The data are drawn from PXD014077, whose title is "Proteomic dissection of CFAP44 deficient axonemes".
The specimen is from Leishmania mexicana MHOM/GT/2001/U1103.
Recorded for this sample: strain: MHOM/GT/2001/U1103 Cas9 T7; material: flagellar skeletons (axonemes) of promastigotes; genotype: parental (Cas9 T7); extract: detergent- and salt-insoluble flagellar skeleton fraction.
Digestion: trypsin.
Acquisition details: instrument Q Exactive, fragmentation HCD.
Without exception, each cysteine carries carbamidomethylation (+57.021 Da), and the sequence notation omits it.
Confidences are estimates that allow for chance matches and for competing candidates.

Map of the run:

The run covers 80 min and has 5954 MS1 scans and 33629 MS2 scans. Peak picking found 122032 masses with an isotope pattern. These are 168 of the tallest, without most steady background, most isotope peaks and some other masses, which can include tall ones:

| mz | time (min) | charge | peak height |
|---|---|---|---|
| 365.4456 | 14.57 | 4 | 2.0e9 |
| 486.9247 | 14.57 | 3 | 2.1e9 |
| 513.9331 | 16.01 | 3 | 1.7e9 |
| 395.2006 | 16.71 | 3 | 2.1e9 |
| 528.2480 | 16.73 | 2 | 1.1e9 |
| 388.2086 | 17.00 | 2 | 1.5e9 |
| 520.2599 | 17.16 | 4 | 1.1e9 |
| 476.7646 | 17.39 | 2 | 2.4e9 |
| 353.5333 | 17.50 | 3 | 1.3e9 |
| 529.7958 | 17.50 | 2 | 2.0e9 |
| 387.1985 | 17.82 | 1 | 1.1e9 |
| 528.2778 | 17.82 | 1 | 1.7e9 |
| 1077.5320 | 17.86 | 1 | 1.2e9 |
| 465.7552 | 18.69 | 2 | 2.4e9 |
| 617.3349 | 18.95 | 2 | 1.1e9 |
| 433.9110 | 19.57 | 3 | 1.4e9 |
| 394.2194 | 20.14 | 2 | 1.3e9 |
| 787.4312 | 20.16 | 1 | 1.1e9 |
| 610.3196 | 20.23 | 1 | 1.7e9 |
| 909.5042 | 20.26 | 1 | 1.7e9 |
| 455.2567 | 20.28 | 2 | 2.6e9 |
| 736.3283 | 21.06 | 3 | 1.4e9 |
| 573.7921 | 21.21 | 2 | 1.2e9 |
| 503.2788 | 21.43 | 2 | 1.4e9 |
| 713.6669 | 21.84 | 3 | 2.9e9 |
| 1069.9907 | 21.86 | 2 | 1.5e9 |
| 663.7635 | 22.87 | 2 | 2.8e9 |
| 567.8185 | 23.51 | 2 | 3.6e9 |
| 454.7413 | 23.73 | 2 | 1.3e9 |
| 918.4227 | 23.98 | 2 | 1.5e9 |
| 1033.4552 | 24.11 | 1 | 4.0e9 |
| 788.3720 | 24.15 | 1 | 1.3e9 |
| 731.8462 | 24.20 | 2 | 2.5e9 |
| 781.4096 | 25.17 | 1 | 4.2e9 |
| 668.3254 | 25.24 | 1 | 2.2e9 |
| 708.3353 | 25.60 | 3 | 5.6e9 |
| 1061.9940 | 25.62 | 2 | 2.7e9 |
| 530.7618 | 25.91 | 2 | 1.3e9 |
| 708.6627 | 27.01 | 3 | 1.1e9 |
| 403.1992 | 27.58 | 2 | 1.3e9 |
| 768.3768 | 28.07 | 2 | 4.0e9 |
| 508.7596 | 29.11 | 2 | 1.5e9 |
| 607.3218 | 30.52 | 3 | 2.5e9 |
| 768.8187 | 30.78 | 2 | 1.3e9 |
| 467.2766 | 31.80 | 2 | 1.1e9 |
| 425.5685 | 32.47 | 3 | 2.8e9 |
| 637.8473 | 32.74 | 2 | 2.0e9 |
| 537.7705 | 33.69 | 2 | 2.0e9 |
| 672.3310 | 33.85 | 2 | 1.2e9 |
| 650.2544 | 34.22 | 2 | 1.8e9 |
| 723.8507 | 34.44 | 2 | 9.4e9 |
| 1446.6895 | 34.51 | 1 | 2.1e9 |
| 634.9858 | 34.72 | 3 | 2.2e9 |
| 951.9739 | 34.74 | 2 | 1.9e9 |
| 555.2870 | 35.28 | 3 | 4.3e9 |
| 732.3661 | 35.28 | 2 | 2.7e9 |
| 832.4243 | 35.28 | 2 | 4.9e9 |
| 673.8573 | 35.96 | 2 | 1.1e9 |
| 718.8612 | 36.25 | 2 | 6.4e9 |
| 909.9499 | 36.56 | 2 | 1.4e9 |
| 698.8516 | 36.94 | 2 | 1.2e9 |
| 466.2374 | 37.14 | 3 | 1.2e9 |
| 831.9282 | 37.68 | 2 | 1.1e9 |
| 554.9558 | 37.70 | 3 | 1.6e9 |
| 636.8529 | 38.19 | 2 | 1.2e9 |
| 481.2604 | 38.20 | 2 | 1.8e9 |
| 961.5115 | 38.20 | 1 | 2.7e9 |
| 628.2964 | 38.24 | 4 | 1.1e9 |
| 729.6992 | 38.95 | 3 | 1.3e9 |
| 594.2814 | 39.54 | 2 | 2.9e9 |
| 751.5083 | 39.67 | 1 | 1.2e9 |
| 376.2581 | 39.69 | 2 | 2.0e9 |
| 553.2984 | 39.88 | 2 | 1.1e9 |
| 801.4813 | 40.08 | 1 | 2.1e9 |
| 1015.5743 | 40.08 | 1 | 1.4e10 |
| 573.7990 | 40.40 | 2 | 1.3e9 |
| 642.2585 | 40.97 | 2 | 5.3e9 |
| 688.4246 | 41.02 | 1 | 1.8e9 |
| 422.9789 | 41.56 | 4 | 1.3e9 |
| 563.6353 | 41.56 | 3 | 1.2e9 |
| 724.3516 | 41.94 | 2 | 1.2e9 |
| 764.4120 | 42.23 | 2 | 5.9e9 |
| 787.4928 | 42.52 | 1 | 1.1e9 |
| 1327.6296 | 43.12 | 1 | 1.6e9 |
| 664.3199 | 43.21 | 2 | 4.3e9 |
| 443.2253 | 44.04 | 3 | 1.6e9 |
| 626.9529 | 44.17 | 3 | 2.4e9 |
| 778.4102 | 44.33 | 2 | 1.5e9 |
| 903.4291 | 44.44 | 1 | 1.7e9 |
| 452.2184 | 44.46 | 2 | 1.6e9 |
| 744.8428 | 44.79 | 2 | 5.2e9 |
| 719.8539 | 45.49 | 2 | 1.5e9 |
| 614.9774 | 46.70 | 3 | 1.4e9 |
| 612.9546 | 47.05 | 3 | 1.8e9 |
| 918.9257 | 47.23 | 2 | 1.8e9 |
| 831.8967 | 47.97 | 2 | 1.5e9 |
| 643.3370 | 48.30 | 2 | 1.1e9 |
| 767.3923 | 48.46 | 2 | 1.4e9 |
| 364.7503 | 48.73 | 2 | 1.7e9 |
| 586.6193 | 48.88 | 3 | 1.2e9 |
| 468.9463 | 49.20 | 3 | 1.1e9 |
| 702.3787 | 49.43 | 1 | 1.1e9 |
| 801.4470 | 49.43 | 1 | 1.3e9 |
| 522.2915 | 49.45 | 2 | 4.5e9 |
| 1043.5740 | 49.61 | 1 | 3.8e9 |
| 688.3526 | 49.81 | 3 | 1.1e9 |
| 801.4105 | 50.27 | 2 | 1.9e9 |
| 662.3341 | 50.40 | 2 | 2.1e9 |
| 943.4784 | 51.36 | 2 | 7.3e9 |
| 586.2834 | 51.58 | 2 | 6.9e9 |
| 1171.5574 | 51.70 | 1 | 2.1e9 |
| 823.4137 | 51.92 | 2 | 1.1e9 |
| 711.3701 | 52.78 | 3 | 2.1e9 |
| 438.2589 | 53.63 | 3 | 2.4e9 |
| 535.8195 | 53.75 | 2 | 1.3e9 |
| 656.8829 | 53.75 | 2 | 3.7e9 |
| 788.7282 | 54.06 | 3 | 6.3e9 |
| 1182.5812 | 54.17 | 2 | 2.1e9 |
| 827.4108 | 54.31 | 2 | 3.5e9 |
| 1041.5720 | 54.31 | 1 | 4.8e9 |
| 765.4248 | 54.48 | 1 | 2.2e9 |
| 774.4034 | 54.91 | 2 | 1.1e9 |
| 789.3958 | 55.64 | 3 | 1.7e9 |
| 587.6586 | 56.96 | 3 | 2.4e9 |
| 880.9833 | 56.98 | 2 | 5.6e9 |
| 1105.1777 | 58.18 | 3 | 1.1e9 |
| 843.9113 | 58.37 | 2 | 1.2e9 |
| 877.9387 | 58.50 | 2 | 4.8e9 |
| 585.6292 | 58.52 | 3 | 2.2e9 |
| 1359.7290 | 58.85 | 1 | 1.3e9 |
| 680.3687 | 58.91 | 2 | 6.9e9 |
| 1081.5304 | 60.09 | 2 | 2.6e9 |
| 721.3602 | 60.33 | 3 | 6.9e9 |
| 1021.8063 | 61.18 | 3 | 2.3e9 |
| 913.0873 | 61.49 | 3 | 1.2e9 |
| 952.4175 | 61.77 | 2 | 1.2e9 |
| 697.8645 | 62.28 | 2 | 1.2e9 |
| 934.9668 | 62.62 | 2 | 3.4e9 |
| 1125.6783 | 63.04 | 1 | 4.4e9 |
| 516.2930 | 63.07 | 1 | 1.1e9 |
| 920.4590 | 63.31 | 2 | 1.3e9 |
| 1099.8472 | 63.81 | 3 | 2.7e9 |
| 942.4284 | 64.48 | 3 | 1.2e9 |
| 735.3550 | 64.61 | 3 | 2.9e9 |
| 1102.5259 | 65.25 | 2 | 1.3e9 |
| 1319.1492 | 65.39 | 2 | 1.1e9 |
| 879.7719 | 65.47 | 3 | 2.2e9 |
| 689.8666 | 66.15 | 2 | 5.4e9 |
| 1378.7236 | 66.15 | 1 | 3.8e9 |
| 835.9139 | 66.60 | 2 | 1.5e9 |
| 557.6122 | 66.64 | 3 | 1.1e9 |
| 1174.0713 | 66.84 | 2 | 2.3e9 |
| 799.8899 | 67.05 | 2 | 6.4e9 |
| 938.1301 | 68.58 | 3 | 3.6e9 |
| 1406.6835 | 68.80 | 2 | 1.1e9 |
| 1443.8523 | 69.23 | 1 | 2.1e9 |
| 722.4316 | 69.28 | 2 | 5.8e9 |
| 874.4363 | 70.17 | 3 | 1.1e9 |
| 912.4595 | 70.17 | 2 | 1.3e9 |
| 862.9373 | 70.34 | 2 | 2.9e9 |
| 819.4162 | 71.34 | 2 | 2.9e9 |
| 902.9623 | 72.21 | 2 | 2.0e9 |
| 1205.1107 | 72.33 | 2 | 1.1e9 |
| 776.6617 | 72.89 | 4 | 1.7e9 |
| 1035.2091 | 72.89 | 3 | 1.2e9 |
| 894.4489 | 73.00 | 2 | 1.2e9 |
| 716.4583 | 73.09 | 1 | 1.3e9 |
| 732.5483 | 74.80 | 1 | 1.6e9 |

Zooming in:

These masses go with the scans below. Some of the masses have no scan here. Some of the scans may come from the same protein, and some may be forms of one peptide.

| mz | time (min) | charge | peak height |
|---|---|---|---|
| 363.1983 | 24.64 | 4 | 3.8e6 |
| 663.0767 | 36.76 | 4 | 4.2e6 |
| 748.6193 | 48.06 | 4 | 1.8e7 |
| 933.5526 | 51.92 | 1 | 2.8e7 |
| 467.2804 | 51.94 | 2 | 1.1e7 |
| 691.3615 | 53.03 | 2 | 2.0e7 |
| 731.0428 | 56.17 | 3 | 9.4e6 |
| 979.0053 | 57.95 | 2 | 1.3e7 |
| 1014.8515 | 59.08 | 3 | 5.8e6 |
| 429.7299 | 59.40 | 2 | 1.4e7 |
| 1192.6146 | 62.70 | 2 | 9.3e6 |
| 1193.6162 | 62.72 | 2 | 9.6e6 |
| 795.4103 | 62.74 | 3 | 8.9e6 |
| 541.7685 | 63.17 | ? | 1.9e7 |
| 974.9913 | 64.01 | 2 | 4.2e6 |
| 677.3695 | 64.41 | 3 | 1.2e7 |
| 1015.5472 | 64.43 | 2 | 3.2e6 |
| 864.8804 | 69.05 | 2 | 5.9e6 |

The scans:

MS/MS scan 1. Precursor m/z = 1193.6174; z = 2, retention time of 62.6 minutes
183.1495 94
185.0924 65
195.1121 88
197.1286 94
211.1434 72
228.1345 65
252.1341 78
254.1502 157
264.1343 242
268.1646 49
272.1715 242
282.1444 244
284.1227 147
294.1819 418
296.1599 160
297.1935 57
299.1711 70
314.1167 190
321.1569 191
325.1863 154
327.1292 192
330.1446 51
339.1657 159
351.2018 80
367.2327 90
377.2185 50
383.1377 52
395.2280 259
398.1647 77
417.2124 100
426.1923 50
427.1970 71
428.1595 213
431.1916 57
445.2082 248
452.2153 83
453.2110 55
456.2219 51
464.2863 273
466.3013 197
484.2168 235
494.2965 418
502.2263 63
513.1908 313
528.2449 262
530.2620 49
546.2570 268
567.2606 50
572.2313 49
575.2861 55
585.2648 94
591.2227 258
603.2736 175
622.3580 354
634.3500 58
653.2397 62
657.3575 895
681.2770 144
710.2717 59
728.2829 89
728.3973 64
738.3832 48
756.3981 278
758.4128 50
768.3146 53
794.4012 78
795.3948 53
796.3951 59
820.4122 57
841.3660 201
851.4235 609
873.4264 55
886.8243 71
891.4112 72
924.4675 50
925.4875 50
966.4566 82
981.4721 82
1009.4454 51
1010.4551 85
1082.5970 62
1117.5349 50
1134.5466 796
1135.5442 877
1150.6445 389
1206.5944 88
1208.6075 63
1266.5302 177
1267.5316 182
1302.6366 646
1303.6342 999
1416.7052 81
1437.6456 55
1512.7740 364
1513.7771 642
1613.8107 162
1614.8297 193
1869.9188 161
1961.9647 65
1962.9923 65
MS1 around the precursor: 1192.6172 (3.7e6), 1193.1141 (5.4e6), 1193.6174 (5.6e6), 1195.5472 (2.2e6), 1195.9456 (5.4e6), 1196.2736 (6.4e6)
Peak identities: 294.1819 is y2 +FK, 464.2863 is y4 +GI, 622.3580 is y6 +SA, 794.4012 is y8 +GD, 851.4235 is y9 +G, 966.4566 is y10 +D, 1134.5466 is y12 +PA, 1302.6366 is y14 +PA, 1512.7740 is y16 +PL, 1613.8107 is y17 +T, 1082.5970 is b11, 228.1345 is int(AVG), 252.1341 is int(GPP), 254.1502 is int(VGP), 264.1343 is int(PPS-H2O), 282.1444 is int(PPS), 284.1227 is int(PAD), 325.1863 is int(AVGP), 339.1657 is int(GPPS), 351.2018 is int(VGPP), 445.2082 is int(PPSY), 452.2153 is int(PAPAD), 546.2570 is int(PPSYT), 1135.5442 is y12 M+1, 1303.6342 is y14 M+1, 1513.7771 is y16 M+1
Best match: VAVGPPSYTPLPAPADGGDSAGIFK picked at isotope +2 90%

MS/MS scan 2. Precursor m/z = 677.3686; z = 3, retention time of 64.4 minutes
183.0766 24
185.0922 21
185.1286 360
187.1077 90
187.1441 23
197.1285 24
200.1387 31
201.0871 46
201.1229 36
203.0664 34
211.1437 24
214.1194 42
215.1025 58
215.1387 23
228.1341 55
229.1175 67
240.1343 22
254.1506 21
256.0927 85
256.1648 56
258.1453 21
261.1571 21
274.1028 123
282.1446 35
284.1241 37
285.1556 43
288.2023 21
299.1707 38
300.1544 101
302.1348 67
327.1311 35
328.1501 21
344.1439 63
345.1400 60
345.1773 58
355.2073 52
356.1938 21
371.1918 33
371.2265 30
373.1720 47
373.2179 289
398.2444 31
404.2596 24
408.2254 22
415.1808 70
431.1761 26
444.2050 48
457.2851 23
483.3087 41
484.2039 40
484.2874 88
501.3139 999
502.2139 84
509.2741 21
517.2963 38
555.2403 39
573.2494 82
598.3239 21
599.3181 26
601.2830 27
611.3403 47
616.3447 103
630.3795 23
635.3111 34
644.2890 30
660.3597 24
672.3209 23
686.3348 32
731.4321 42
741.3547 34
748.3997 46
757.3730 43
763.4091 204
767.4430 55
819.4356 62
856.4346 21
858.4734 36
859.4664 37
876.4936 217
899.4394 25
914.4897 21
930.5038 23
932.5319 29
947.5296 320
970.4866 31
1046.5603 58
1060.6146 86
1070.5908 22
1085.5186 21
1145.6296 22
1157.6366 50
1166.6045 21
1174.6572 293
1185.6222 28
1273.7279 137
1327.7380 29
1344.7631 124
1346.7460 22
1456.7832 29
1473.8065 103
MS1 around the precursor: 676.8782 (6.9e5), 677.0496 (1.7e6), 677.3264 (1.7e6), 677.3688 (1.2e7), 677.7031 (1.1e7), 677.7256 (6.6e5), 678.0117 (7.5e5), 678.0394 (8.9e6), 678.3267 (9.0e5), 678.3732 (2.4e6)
Peak identities: 404.2596 is y3 +TRK, 501.3139 is y4 +P, 616.3447 is y5 +D, 763.4091 is y6 +F, 876.4936 is y7 +L, 947.5296 is y8 +A, 1060.6146 is y9 +L, 1174.6572 is y10 +N, 1273.7279 is y11 +V, 1344.7631 is y12 +A, 1473.8065 is y13 +E, 185.1286 is b2 +IA, 256.1648 is b3 +A, 686.3348 is b7, 757.3730 is b8 +A, 856.4346 is b9 +V, 970.4866 is b10 +N, 483.3087 is y4-H2O, 484.2874 is y4-NH3, 599.3181 is y5-NH3, 859.4664 is y7-NH3, 930.5038 is y8-NH3, 1157.6366 is y10-NH3, 1327.7380 is y12-NH3, 1456.7832 is y13-NH3, 914.4897 is y17-H2O++, 183.0766 is int(EA-H2O), 187.1077 is int(DV-CO), 200.1387 is int(NL-CO), 201.0871 is int(EA), 201.1229 is int(VE-CO), 203.0664 is int(SD), 214.1194 is int(VN), 215.1025 is int(DV), 228.1341 is int(NL), 229.1175 is int(VE), 256.0927 is int(ASD-H2O), 274.1028 is int(ASD), 282.1446 is int(VEA-H2O), 284.1241 is int(SDV-H2O), 285.1556 is int(AVN), 299.1707 is int(NLA), 300.1544 is int(VEA), 302.1348 is int(SDV), 344.1439 is int(DVE), 345.1400 is int(AASD), 355.2073 is int(PTR), 373.1720 is int(ASDV), 415.1808 is int(DVEA), 431.1761 is int(SDVE)
Best match: IAASDVEAVNLALFDPTRK 99%

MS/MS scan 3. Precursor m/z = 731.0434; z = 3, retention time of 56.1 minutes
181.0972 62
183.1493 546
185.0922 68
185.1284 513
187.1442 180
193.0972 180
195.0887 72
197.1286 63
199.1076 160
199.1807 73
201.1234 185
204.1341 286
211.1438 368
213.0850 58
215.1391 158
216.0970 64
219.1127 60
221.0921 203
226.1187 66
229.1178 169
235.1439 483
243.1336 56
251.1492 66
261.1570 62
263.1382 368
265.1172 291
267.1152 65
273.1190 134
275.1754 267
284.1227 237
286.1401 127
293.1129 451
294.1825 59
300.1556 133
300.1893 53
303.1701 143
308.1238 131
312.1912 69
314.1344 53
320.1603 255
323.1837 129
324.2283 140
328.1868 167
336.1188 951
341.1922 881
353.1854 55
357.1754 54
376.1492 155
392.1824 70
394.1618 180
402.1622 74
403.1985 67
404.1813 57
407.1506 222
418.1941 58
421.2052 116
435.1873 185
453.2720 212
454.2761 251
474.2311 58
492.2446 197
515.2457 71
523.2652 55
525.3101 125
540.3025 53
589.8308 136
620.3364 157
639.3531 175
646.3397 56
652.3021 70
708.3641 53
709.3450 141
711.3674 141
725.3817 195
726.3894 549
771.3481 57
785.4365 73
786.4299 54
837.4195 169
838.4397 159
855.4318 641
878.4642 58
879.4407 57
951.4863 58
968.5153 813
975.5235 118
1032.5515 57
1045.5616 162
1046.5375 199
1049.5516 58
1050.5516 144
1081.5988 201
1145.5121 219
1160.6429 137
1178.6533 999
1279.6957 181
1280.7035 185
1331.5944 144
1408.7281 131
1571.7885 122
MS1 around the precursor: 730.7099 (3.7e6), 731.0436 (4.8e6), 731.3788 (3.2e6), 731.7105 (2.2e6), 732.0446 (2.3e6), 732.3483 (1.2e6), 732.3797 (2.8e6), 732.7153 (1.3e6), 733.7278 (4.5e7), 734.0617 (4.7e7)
Peak identities: 204.1341 is y2 +GK, 341.1922 is y3 +H, 454.2761 is y4 +L, 525.3101 is y5 +A, 639.3531 is y6 +N, 726.3894 is y7 +S, 855.4318 is y8 +E, 968.5153 is y9 +I, 1081.5988 is y10 +I, 1178.6533 is y11 +P, 589.8308 is y11++, 1279.6957 is y12 +T, 1408.7281 is y13 +E, 1571.7885 is y14 +Y, 185.1284 is b2 +AL, 300.1556 is b3 +D, 357.1754 is b4 +G, 323.1837 is y3-H2O, 837.4195 is y8-H2O, 951.4863 is y9-NH3, 1160.6429 is y11-H2O, 273.1190 is int(SNA), 286.1401 is int(LDG), 294.1825 is int(TPI-H2O), 312.1912 is int(TPI), 320.1603 is int(GYV), 324.2283 is int(PII), 336.1188 is int(DGY), 376.1492 is int(YET-H2O), 392.1824 is int(VYE), 394.1618 is int(YET), 402.1622 is int(ESNA), 435.1873 is int(DGYV), 453.2720 is int(PIIE), 540.3025 is int(PIIES), 1280.7035 is y12 M+1
Best match: ALDGYVYETPIIESNALHGK picked at isotope +1 99%

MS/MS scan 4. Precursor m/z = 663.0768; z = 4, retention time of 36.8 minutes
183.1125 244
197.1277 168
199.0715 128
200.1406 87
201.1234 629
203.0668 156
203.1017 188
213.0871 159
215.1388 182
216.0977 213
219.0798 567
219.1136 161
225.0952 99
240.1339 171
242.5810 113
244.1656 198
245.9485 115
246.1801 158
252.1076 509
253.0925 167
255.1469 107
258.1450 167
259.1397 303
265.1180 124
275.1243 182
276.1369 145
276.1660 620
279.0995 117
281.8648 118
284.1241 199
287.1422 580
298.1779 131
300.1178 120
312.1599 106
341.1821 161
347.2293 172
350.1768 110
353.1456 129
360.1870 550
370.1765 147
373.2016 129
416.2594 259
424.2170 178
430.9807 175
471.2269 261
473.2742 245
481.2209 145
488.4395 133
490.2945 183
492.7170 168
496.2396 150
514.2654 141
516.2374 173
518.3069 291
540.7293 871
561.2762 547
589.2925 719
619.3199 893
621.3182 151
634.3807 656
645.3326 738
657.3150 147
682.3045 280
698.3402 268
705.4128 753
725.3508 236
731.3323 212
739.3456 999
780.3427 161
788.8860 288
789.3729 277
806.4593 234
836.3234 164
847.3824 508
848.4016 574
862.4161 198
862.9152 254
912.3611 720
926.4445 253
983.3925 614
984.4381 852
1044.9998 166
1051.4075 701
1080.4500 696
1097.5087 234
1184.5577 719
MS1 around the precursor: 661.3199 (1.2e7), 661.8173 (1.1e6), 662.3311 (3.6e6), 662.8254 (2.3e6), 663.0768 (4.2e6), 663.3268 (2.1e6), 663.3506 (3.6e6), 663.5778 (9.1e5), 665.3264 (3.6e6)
Peak identities: 424.2170 is y3 +NYK, 561.2762 is y4 +H, 698.3402 is y5 +H, 518.3069 is b4, 739.3456 is b12++, 788.8860 is b13++ +V, 862.4161 is b14++ +F, 926.4445 is b15++ +Q, 862.9152 is b14++ M+1
Best match: RLTFVNCGDREEVFQVHHNYK picked at isotope +1 90%

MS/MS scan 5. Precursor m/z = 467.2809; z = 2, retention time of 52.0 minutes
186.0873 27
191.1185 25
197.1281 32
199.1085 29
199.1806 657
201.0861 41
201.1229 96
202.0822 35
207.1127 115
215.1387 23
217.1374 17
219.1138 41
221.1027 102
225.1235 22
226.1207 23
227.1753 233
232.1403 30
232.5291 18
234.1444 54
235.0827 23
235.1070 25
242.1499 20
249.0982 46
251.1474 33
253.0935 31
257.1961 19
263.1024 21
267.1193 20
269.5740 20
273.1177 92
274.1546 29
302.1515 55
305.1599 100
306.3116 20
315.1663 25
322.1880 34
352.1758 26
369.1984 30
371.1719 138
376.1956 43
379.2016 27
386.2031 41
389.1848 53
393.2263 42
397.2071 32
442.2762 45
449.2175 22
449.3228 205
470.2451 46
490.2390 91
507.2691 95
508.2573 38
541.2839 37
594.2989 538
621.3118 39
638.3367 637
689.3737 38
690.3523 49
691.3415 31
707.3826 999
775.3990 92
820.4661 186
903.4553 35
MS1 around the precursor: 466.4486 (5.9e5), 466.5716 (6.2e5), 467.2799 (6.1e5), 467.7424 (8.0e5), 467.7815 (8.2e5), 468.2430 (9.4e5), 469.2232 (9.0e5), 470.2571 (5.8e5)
Peak identities: 322.1880 is y2 +FR, 393.2263 is y3 +A, 507.2691 is y4 +N, 594.2989 is y5 +S, 707.3826 is y6 +L, 820.4661 is y7 +L, 227.1753 is b2 +LL, 305.1599 is y2-NH3, 376.1956 is y3-NH3, 490.2390 is y4-NH3, 689.3737 is y6-H2O, 690.3523 is y6-NH3, 199.1806 is a2, 186.0873 is int(NA), 191.1185 is int(AF-CO), 201.1229 is int(LS), 202.0822 is int(SN), 219.1138 is int(AF), 273.1177 is int(SNA), 315.1663 is int(LSN), 386.2031 is int(LSNA)
Best match: LLLSNAFR 99%
Probably co-isolated: LPGFSFAELQHPATHGR [z=4] - 232.1403 is y2, 369.1984 is y3, 470.2451 is y4, 541.2839 is y5, 638.3367 is y6, 775.3990 is y7, 903.4553 is y8

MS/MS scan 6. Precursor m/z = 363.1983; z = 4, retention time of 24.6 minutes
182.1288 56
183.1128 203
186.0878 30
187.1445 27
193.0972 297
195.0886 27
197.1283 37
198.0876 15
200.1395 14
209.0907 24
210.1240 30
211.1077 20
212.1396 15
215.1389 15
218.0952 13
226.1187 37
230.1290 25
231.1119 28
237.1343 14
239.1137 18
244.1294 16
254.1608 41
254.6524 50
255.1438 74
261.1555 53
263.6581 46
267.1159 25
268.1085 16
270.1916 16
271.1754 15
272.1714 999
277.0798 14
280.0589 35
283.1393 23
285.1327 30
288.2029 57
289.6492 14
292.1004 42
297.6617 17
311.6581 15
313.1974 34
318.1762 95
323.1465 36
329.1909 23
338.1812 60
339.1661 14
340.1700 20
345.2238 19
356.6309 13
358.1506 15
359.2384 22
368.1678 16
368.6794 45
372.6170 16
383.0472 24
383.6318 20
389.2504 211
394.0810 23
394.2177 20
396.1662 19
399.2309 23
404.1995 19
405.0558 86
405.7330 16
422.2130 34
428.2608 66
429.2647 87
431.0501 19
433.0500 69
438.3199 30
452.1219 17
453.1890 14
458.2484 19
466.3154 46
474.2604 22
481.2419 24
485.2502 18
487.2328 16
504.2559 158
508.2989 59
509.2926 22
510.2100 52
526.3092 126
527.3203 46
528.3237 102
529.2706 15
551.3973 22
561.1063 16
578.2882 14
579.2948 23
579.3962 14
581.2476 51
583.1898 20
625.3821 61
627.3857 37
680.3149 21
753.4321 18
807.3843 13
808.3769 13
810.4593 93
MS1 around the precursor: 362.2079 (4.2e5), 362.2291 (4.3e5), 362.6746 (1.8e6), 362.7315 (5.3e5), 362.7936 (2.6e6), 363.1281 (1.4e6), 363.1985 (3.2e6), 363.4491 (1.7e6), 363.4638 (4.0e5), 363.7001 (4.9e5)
Peak identities: 288.2029 is y2 +LR, 389.2504 is y3 +T, 526.3092 is y4 +H, 263.6581 is y4++, 625.3821 is y5 +V, 753.4321 is y7 +GA, 810.4593 is y8 +G, 405.7330 is y8++, 474.2604 is y9++ +H, 270.1916 is y2-H2O, 271.1754 is y2-NH3, 508.2989 is y4-H2O, 254.6524 is y4-H2O++, 255.1438 is y4-NH3++, 210.1240 is b2-H2O, 211.1077 is b2-NH3, 338.1812 is b3-H2O, 339.1661 is b3-NH3, 485.2502 is b4-H2O, 311.6581 is b5-H2O++, 680.3149 is b6-NH3, 340.1700 is b6-H2O++, 368.6794 is b7-H2O++, 807.3843 is b8-H2O, 808.3769 is b8-NH3, 404.1995 is b8-H2O++, 200.1395 is a2, 186.0878 is int(GGA), 323.1465 is int(HGGA)
Best match: QVQFHGGAVHTLR 99%

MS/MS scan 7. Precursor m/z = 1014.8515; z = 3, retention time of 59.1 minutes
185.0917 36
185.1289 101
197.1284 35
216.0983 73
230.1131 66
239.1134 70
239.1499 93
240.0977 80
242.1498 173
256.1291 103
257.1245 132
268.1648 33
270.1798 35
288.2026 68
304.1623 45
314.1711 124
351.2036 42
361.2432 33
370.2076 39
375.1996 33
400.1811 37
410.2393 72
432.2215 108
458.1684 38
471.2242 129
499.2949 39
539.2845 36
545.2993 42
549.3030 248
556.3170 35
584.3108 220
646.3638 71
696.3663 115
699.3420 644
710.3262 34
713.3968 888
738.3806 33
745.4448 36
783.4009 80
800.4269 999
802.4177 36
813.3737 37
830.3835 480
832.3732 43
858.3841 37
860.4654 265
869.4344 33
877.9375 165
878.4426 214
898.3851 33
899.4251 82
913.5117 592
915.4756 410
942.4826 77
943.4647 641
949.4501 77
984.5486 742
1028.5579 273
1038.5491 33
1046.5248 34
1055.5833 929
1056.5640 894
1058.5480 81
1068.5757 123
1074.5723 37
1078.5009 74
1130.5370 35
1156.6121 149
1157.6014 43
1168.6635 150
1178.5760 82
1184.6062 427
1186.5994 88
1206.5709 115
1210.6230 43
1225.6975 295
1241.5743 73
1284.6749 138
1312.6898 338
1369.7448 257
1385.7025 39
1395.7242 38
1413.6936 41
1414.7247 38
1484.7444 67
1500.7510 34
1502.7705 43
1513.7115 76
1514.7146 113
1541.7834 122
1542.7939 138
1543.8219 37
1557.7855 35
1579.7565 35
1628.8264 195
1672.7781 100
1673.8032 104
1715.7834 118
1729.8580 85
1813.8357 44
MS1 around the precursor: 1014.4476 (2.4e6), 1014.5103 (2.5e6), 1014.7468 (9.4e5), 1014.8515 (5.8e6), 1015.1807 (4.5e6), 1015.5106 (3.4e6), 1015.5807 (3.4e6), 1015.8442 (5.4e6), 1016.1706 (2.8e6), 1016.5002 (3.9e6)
Peak identities: 304.1623 is y2 +ER, 432.2215 is y3 +Q, 545.2993 is y4 +L, 713.3968 is y6 +PA, 800.4269 is y7 +S, 913.5117 is y8 +L, 984.5486 is y9 +A, 1055.5833 is y10 +A, 1168.6635 is y11 +L, 1225.6975 is y12 +G, 1369.7448 is y14 +GS, 1484.7444 is y15 +D, 1541.7834 is y16 +G, 1628.8264 is y17 +S, 1729.8580 is y18 +T, 584.3108 is b5, 699.3420 is b6 +D, 830.3835 is b7 +M, 943.4647 is b8 +I, 1056.5640 is b9 +L, 1184.6062 is b10 +Q, 1312.6898 is b11 +Q, 1413.6936 is b12 +T, 1500.7510 is b13 +S, 1557.7855 is b14 +G, 1672.7781 is b15 +D, 696.3663 is y6-NH3, 783.4009 is y7-NH3, 239.1499 is b2-NH3, 1038.5491 is b9-H2O, 1395.7242 is b12-H2O, 556.3170 is a5, 915.4756 is a8, 1028.5579 is a9, 1156.6121 is a10, 1284.6749 is a11, 185.0917 is int(SP), 185.1289 is int(LA), 230.1131 is int(QT), 242.1498 is int(LQ), 256.1291 is int(SPA), 257.1245 is int(QQ), 370.2076 is int(LQQ), 410.2393 is int(PALQ), 539.2845 is int(PALQE), 1542.7939 is y16 M+1
Best match: VREAQDMILQQTSGDGSGLAALSPALQER picked at isotope +1 99%

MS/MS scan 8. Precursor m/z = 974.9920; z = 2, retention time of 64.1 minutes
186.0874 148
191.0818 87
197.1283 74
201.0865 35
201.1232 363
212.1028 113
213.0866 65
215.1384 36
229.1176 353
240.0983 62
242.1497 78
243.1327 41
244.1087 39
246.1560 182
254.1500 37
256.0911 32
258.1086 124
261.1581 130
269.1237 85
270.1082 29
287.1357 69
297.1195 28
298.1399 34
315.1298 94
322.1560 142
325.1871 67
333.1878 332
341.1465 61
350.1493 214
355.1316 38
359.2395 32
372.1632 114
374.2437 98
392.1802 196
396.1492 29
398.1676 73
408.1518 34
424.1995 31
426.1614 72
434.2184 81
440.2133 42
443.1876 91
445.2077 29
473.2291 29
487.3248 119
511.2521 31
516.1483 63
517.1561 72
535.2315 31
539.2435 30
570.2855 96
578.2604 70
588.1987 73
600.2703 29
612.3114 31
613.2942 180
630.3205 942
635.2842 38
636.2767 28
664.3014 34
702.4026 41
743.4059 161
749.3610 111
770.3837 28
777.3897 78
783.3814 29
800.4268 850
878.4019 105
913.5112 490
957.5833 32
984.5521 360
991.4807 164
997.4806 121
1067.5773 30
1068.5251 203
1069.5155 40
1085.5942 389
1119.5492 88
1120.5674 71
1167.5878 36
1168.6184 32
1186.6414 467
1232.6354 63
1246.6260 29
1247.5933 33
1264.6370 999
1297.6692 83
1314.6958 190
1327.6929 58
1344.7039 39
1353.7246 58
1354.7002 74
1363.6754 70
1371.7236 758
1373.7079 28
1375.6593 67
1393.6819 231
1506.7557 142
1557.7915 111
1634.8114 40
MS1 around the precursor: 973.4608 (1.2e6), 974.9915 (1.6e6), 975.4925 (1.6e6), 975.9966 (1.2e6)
Peak identities: 333.1878 is y3 +GTR, 630.3205 is y6 +PAE, 743.4059 is y7 +L, 800.4268 is y8 +G, 913.5112 is y9 +L, 984.5521 is y10 +A, 1085.5942 is y11 +T, 1186.6414 is y12 +T, 1314.6958 is y13 +Q, 1371.7236 is y14 +G, 1557.7915 is y15 +W, 229.1176 is b2 +DI, 392.1802 is b3 +Y, 578.2604 is b4 +W, 635.2842 is b5 +G, 445.2077 is y4-NH3, 612.3114 is y6-H2O, 613.2942 is y6-NH3, 1067.5773 is y11-H2O, 1168.6184 is y12-H2O, 1297.6692 is y13-NH3, 1353.7246 is y14-H2O, 1354.7002 is y14-NH3, 201.1232 is a2, 186.0874 is int(GQ), 201.0865 is int(AE), 240.0983 is int(AEG-H2O), 242.1497 is int(ALG), 244.1087 is int(WG), 258.1086 is int(AEG), 269.1237 is int(GQT-H2O), 287.1357 is int(GQT), 298.1399 is int(PAE), 322.1560 is int(YW-CO), 350.1493 is int(YW), 372.1632 is int(WGQ), 535.2315 is int(YWGQ)
Best match: DIYWGQTTALGLPAEGTR 99%

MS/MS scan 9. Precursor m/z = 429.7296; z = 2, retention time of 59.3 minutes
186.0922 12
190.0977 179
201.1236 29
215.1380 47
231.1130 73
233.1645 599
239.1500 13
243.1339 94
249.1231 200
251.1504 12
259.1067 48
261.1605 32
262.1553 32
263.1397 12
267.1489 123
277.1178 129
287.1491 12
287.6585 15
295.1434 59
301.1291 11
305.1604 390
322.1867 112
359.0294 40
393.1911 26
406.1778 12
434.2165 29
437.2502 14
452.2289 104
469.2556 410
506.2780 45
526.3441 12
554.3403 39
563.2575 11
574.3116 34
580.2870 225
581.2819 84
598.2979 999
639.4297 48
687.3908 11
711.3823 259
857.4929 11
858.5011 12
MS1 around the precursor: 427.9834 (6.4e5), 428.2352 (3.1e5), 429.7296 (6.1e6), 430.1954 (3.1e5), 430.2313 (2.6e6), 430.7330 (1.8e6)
Peak identities: none made
Best match: not identified

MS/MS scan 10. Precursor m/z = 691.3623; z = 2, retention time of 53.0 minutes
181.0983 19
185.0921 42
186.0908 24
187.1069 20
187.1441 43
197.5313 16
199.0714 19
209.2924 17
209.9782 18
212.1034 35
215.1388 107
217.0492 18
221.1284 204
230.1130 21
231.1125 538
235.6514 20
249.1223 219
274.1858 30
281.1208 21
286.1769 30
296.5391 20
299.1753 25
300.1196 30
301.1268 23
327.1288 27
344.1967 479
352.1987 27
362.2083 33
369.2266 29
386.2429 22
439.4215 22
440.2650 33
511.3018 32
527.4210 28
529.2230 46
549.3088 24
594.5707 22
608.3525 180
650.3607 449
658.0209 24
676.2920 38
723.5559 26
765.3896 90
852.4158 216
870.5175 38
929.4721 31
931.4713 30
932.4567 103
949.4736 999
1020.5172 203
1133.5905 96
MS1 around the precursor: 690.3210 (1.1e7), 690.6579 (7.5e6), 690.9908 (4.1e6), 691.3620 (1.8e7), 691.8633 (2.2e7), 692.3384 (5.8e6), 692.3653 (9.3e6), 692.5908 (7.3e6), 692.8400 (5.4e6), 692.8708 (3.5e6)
Peak identities: 274.1858 is y2 +VR, 549.3088 is y4 +QF, 650.3607 is y5 +T, 765.3896 is y6 +D, 852.4158 is y7 +S, 949.4736 is y8 +P, 1020.5172 is y9 +A, 1133.5905 is y10 +L, 249.1223 is b2 +FT, 362.2083 is b3 +L, 931.4713 is y8-H2O, 932.4567 is y8-NH3, 231.1125 is b2-H2O, 344.1967 is b3-H2O, 221.1284 is a2, 185.0921 is int(PS), 187.1441 is int(TL-CO), 212.1034 is int(TQ-H2O), 215.1388 is int(TL), 230.1130 is int(TQ), 286.1769 is int(TLA), 300.1196 is int(PSD), 529.2230 is int(PSDTQ), 676.2920 is int(PSDTQF)
Best match: FTLAPSDTQFVR 99%

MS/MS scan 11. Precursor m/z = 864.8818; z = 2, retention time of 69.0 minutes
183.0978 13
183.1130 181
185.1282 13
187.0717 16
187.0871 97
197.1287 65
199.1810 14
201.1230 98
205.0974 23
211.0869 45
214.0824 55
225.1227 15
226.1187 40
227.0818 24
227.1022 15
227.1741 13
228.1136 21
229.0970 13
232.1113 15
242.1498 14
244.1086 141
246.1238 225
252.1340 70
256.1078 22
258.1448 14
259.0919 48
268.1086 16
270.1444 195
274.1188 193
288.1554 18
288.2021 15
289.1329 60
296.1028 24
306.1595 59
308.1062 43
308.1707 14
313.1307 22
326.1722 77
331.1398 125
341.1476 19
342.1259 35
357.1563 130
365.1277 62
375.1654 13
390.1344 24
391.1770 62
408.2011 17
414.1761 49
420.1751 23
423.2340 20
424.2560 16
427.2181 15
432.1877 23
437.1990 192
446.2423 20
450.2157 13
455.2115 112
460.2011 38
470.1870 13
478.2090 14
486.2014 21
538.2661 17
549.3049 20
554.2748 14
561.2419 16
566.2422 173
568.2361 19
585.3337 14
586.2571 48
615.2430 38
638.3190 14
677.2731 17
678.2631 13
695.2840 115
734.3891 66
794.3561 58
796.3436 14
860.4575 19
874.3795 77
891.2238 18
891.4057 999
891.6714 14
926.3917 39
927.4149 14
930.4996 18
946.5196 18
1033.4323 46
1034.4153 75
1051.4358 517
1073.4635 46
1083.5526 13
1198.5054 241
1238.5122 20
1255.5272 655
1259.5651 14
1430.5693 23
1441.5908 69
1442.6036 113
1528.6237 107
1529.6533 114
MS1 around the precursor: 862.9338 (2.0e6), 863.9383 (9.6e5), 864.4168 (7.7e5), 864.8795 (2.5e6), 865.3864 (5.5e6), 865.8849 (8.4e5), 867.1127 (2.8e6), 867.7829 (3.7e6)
Peak identities: 306.1595 is y2 +MR, 437.1990 is y3 +M, 566.2422 is y4 +E, 695.2840 is y5 +E, 794.3561 is y6 +V, 891.4057 is y7 +P, 1051.4358 is y8 +C, 1198.5054 is y9 +F, 1255.5272 is y10 +G, 1528.6237 is y12 +SW, 201.1230 is b2 +VT, 288.1554 is b3 +S, 289.1329 is y2-NH3, 420.1751 is y3-NH3, 677.2731 is y5-H2O, 678.2631 is y5-NH3, 874.3795 is y7-NH3, 1033.4323 is y8-H2O, 1034.4153 is y8-NH3, 183.1130 is b2-H2O, 270.1444 is b3-H2O, 197.1287 is int(PV), 205.0974 is int(GF), 244.1086 is int(WG), 246.1238 is int(SW-CO), 256.1078 is int(SW-H2O), 259.0919 is int(EE), 274.1188 is int(SW), 308.1062 is int(FC), 313.1307 is int(SWG-H2O), 326.1722 is int(PVE), 331.1398 is int(SWG), 357.1563 is int(CPV), 365.1277 is int(GFC), 375.1654 is int(TSW), 390.1344 is int(EEM), 391.1770 is int(WGF), 432.1877 is int(TSWG), 455.2115 is int(PVEE), 478.2090 is int(SWGF), 486.2014 is int(CPVE), 586.2571 is int(PVEEM)
Best match: VTSWGFCPVEEMMR 99%

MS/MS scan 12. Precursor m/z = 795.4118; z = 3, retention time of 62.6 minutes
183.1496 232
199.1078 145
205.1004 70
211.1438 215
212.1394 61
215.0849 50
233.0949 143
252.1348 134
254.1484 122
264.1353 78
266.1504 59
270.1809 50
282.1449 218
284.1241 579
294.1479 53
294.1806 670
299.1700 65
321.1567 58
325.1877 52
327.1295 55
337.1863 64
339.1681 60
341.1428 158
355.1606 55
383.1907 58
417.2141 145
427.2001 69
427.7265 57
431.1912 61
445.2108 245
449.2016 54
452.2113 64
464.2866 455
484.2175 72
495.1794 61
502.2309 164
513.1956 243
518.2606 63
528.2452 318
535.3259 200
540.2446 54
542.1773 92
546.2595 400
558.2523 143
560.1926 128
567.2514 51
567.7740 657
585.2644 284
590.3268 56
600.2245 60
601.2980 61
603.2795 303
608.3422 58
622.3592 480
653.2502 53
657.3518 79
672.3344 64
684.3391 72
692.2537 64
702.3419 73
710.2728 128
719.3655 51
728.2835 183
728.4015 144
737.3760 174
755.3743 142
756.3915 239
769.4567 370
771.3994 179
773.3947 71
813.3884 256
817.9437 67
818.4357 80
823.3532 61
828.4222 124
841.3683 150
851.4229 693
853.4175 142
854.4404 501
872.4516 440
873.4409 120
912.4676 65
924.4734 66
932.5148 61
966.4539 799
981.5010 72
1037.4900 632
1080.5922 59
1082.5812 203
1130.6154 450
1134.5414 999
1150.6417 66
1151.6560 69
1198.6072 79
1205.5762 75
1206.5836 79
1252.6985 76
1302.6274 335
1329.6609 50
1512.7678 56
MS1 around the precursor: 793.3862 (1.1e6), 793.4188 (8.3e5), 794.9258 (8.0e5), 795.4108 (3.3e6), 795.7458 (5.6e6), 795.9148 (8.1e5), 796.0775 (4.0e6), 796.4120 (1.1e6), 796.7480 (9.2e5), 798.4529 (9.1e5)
Peak identities: 294.1806 is y2 +FK, 464.2866 is y4 +GI, 535.3259 is y5 +A, 622.3592 is y6 +S, 737.3760 is y7 +D, 851.4229 is y9 +GG, 966.4539 is y10 +D, 1037.4900 is y11 +A, 1134.5414 is y12 +P, 567.7740 is y12++, 1205.5762 is y13 +A, 1302.6274 is y14 +P, 1512.7678 is y16 +PL, 270.1809 is b3 +VAV, 608.3422 is b7, 771.3994 is b8 +Y, 872.4516 is b9 +T, 1082.5812 is b11 +PL, 719.3655 is y7-H2O, 417.2141 is y9-H2O++, 590.3268 is b7-H2O, 854.4404 is b9-H2O, 183.1496 is int(PL-CO), 199.1078 is int(TP), 211.1438 is int(PL), 252.1348 is int(GPP), 254.1484 is int(VGP), 264.1353 is int(PPS-H2O), 266.1504 is int(PAP), 282.1449 is int(PPS), 284.1241 is int(PAD), 325.1877 is int(AVGP), 337.1863 is int(PAPA), 339.1681 is int(GPPS), 341.1428 is int(PADG), 355.1606 is int(APAD), 445.2108 is int(PPSY), 449.2016 is int(PSYT), 452.2113 is int(PAPAD), 513.1956 is int(PADGGD), 1206.5836 is y13 M+1
Best match: VAVGPPSYTPLPAPADGGDSAGIFK 99%

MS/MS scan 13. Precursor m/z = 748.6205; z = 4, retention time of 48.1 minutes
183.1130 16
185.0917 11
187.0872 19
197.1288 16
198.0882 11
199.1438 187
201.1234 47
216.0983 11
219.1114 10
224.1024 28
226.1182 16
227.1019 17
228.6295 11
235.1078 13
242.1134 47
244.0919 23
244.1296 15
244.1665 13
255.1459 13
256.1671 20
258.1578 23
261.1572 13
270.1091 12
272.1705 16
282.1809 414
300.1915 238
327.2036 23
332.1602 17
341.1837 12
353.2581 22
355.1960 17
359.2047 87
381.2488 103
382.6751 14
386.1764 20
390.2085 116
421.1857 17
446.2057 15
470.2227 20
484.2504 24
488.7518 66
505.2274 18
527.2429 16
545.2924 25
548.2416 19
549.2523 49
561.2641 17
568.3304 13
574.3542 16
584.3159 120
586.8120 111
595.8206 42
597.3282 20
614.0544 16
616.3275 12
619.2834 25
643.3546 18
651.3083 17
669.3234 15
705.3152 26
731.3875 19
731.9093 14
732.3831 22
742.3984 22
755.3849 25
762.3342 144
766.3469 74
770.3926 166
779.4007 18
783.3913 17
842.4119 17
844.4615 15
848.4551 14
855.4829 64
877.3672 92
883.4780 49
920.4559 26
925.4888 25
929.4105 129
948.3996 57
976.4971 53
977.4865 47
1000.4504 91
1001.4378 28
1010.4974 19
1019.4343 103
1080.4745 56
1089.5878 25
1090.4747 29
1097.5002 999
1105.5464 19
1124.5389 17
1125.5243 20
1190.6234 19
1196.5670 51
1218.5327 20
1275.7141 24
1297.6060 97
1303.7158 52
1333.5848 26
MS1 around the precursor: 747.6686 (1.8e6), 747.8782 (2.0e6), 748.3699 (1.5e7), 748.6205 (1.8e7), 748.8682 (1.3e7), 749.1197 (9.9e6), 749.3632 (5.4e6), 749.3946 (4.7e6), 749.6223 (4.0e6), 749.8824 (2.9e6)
Peak identities: 272.1705 is y2 +PR, 359.2047 is y3 +S, 561.2641 is y5 +SD, 705.3152 is y7 +GS, 762.3342 is y8 +G, 877.3672 is y9 +D, 948.3996 is y10 +A, 1019.4343 is y11 +A, 1090.4747 is y12 +A, 1218.5327 is y14 +GA, 1333.5848 is y15 +N(+0.98), 976.4971 is b10, 488.7518 is b10++, 1089.5878 is b11 +I, 545.2924 is b11++, 1190.6234 is b12 +T, 595.8206 is b12++, 1303.7158 is b13 +L, 255.1459 is y2-NH3, 1001.4378 is y11-H2O, 332.1602 is b6-NH3++, 586.8120 is b12-H2O++, 643.3546 is b13-H2O++, 1275.7141 is a13, 224.1024 is int(PSG-H2O), 226.1182 is int(PAG), 242.1134 is int(PSG), 244.0919 is int(N(+0.98)GA), 355.1960 is int(LPSG), 470.2227 is int(PSGIN(+0.98)), 527.2429 is int(PSGIN(+0.98)G)
Best match: HADRLSPAGAITLPSGIN(+0.98)GAAAADGGSSDSPR picked at isotope +1 85%

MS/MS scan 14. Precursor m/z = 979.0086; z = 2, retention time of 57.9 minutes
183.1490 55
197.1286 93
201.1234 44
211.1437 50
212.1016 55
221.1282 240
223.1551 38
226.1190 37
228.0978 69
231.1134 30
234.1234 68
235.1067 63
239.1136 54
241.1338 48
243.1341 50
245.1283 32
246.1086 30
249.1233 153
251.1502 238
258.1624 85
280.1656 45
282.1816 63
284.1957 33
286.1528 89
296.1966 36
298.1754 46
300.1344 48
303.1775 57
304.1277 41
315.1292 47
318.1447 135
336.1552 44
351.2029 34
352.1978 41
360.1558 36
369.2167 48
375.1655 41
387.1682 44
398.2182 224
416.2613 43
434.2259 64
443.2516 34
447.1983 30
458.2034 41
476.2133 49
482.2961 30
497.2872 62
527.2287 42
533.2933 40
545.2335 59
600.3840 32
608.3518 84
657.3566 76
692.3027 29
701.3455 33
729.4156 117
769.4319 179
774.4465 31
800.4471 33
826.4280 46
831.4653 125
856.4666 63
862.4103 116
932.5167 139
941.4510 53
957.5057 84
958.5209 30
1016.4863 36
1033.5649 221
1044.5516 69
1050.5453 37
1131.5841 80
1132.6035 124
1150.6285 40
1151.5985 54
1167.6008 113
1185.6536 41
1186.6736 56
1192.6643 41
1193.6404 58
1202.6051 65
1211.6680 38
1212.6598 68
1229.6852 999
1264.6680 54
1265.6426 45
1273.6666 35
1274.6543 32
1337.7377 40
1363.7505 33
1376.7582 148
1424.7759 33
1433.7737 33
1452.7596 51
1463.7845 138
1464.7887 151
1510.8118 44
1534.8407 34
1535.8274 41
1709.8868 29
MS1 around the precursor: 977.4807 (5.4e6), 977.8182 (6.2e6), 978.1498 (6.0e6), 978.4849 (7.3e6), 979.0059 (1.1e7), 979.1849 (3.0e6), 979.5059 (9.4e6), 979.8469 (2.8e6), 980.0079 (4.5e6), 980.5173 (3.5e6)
Peak identities: 303.1775 is y2 +QR, 416.2613 is y3 +L, 600.3840 is y5 +AL, 774.4465 is y7 +SS, 831.4653 is y8 +G, 932.5167 is y9 +T, 1033.5649 is y10 +T, 1229.6852 is y12 +PV, 1376.7582 is y13 +F, 1463.7845 is y14 +S, 249.1233 is b2 +TF, 336.1552 is b3 +S, 286.1528 is y2-NH3, 1211.6680 is y12-H2O, 1212.6598 is y12-NH3, 231.1134 is b2-H2O, 318.1447 is b3-H2O, 476.2133 is b5-H2O, 221.1282 is a2, 228.0978 is int(SSA-H2O), 246.1086 is int(SSA), 280.1656 is int(PVT-H2O), 298.1754 is int(PVT), 1464.7887 is y14 M+1
Best match: TFSSASFPVTTGSSALLQR 99%

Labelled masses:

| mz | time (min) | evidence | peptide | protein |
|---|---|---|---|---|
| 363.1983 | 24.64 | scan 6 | QVQFHGGAVHTLR | NPHP4 Ig-like domain-containing protein (E9AXT2) |
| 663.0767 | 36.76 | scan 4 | RLTFVNCGDREEVFQVHHNYK picked at isotope +1 | NPHP4 Ig-like domain-containing protein (E9AXT2) |
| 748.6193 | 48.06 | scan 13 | HADRLSPAGAITLPSGIN(+0.98)GAAAADGGSSDSPR picked at isotope +1 | NPHP4 Ig-like domain-containing protein (E9AXT2) |
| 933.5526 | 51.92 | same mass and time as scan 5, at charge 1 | LLLSNAFR | NPHP4 Ig-like domain-containing protein (E9AXT2) |
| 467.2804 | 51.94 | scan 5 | LLLSNAFR | NPHP4 Ig-like domain-containing protein (E9AXT2) |
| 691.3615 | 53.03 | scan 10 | FTLAPSDTQFVR | NPHP4 Ig-like domain-containing protein (E9AXT2) |
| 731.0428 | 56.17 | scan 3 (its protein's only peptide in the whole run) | ALDGYVYETPIIESNALHGK picked at isotope +1 | Threonine ammonia-lyase (E9AKV2) (rests on one peptide) |
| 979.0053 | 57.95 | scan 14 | TFSSASFPVTTGSSALLQR | NPHP4 Ig-like domain-containing protein (E9AXT2) |
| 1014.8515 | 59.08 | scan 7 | VREAQDMILQQTSGDGSGLAALSPALQER picked at isotope +1 | NPHP4 Ig-like domain-containing protein (E9AXT2) |
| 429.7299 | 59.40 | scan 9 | unknown | - |
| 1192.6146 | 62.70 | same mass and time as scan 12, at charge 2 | VAVGPPSYTPLPAPADGGDSAGIFK | NPHP4 Ig-like domain-containing protein (E9AXT2) |
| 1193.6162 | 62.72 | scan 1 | VAVGPPSYTPLPAPADGGDSAGIFK picked at isotope +2 | NPHP4 Ig-like domain-containing protein (E9AXT2) |
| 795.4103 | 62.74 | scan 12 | VAVGPPSYTPLPAPADGGDSAGIFK | NPHP4 Ig-like domain-containing protein (E9AXT2) |
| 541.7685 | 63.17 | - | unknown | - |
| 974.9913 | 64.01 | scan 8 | DIYWGQTTALGLPAEGTR | NPHP4 Ig-like domain-containing protein (E9AXT2) |
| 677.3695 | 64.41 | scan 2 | IAASDVEAVNLALFDPTRK | NPHP4 Ig-like domain-containing protein (E9AXT2) |
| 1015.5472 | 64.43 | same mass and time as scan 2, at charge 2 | IAASDVEAVNLALFDPTRK | NPHP4 Ig-like domain-containing protein (E9AXT2) |
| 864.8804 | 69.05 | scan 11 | VTSWGFCPVEEMMR | NPHP4 Ig-like domain-containing protein (E9AXT2) |

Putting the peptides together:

- Scans 1, 2, 4, 5, 6, 7, 8, 10, 11, 12, 13 and 14: 11 peptides of NPHP4 Ig-like domain-containing protein (LMXM_25_2000, E9AXT2). These scans cover residues 20-27, 39-51, 62-80, 128-141, 463-487, 499-527, 783-814, 1041-1059, 1143-1160, 1236-1256 and 1266-1277 of its 1327 residues.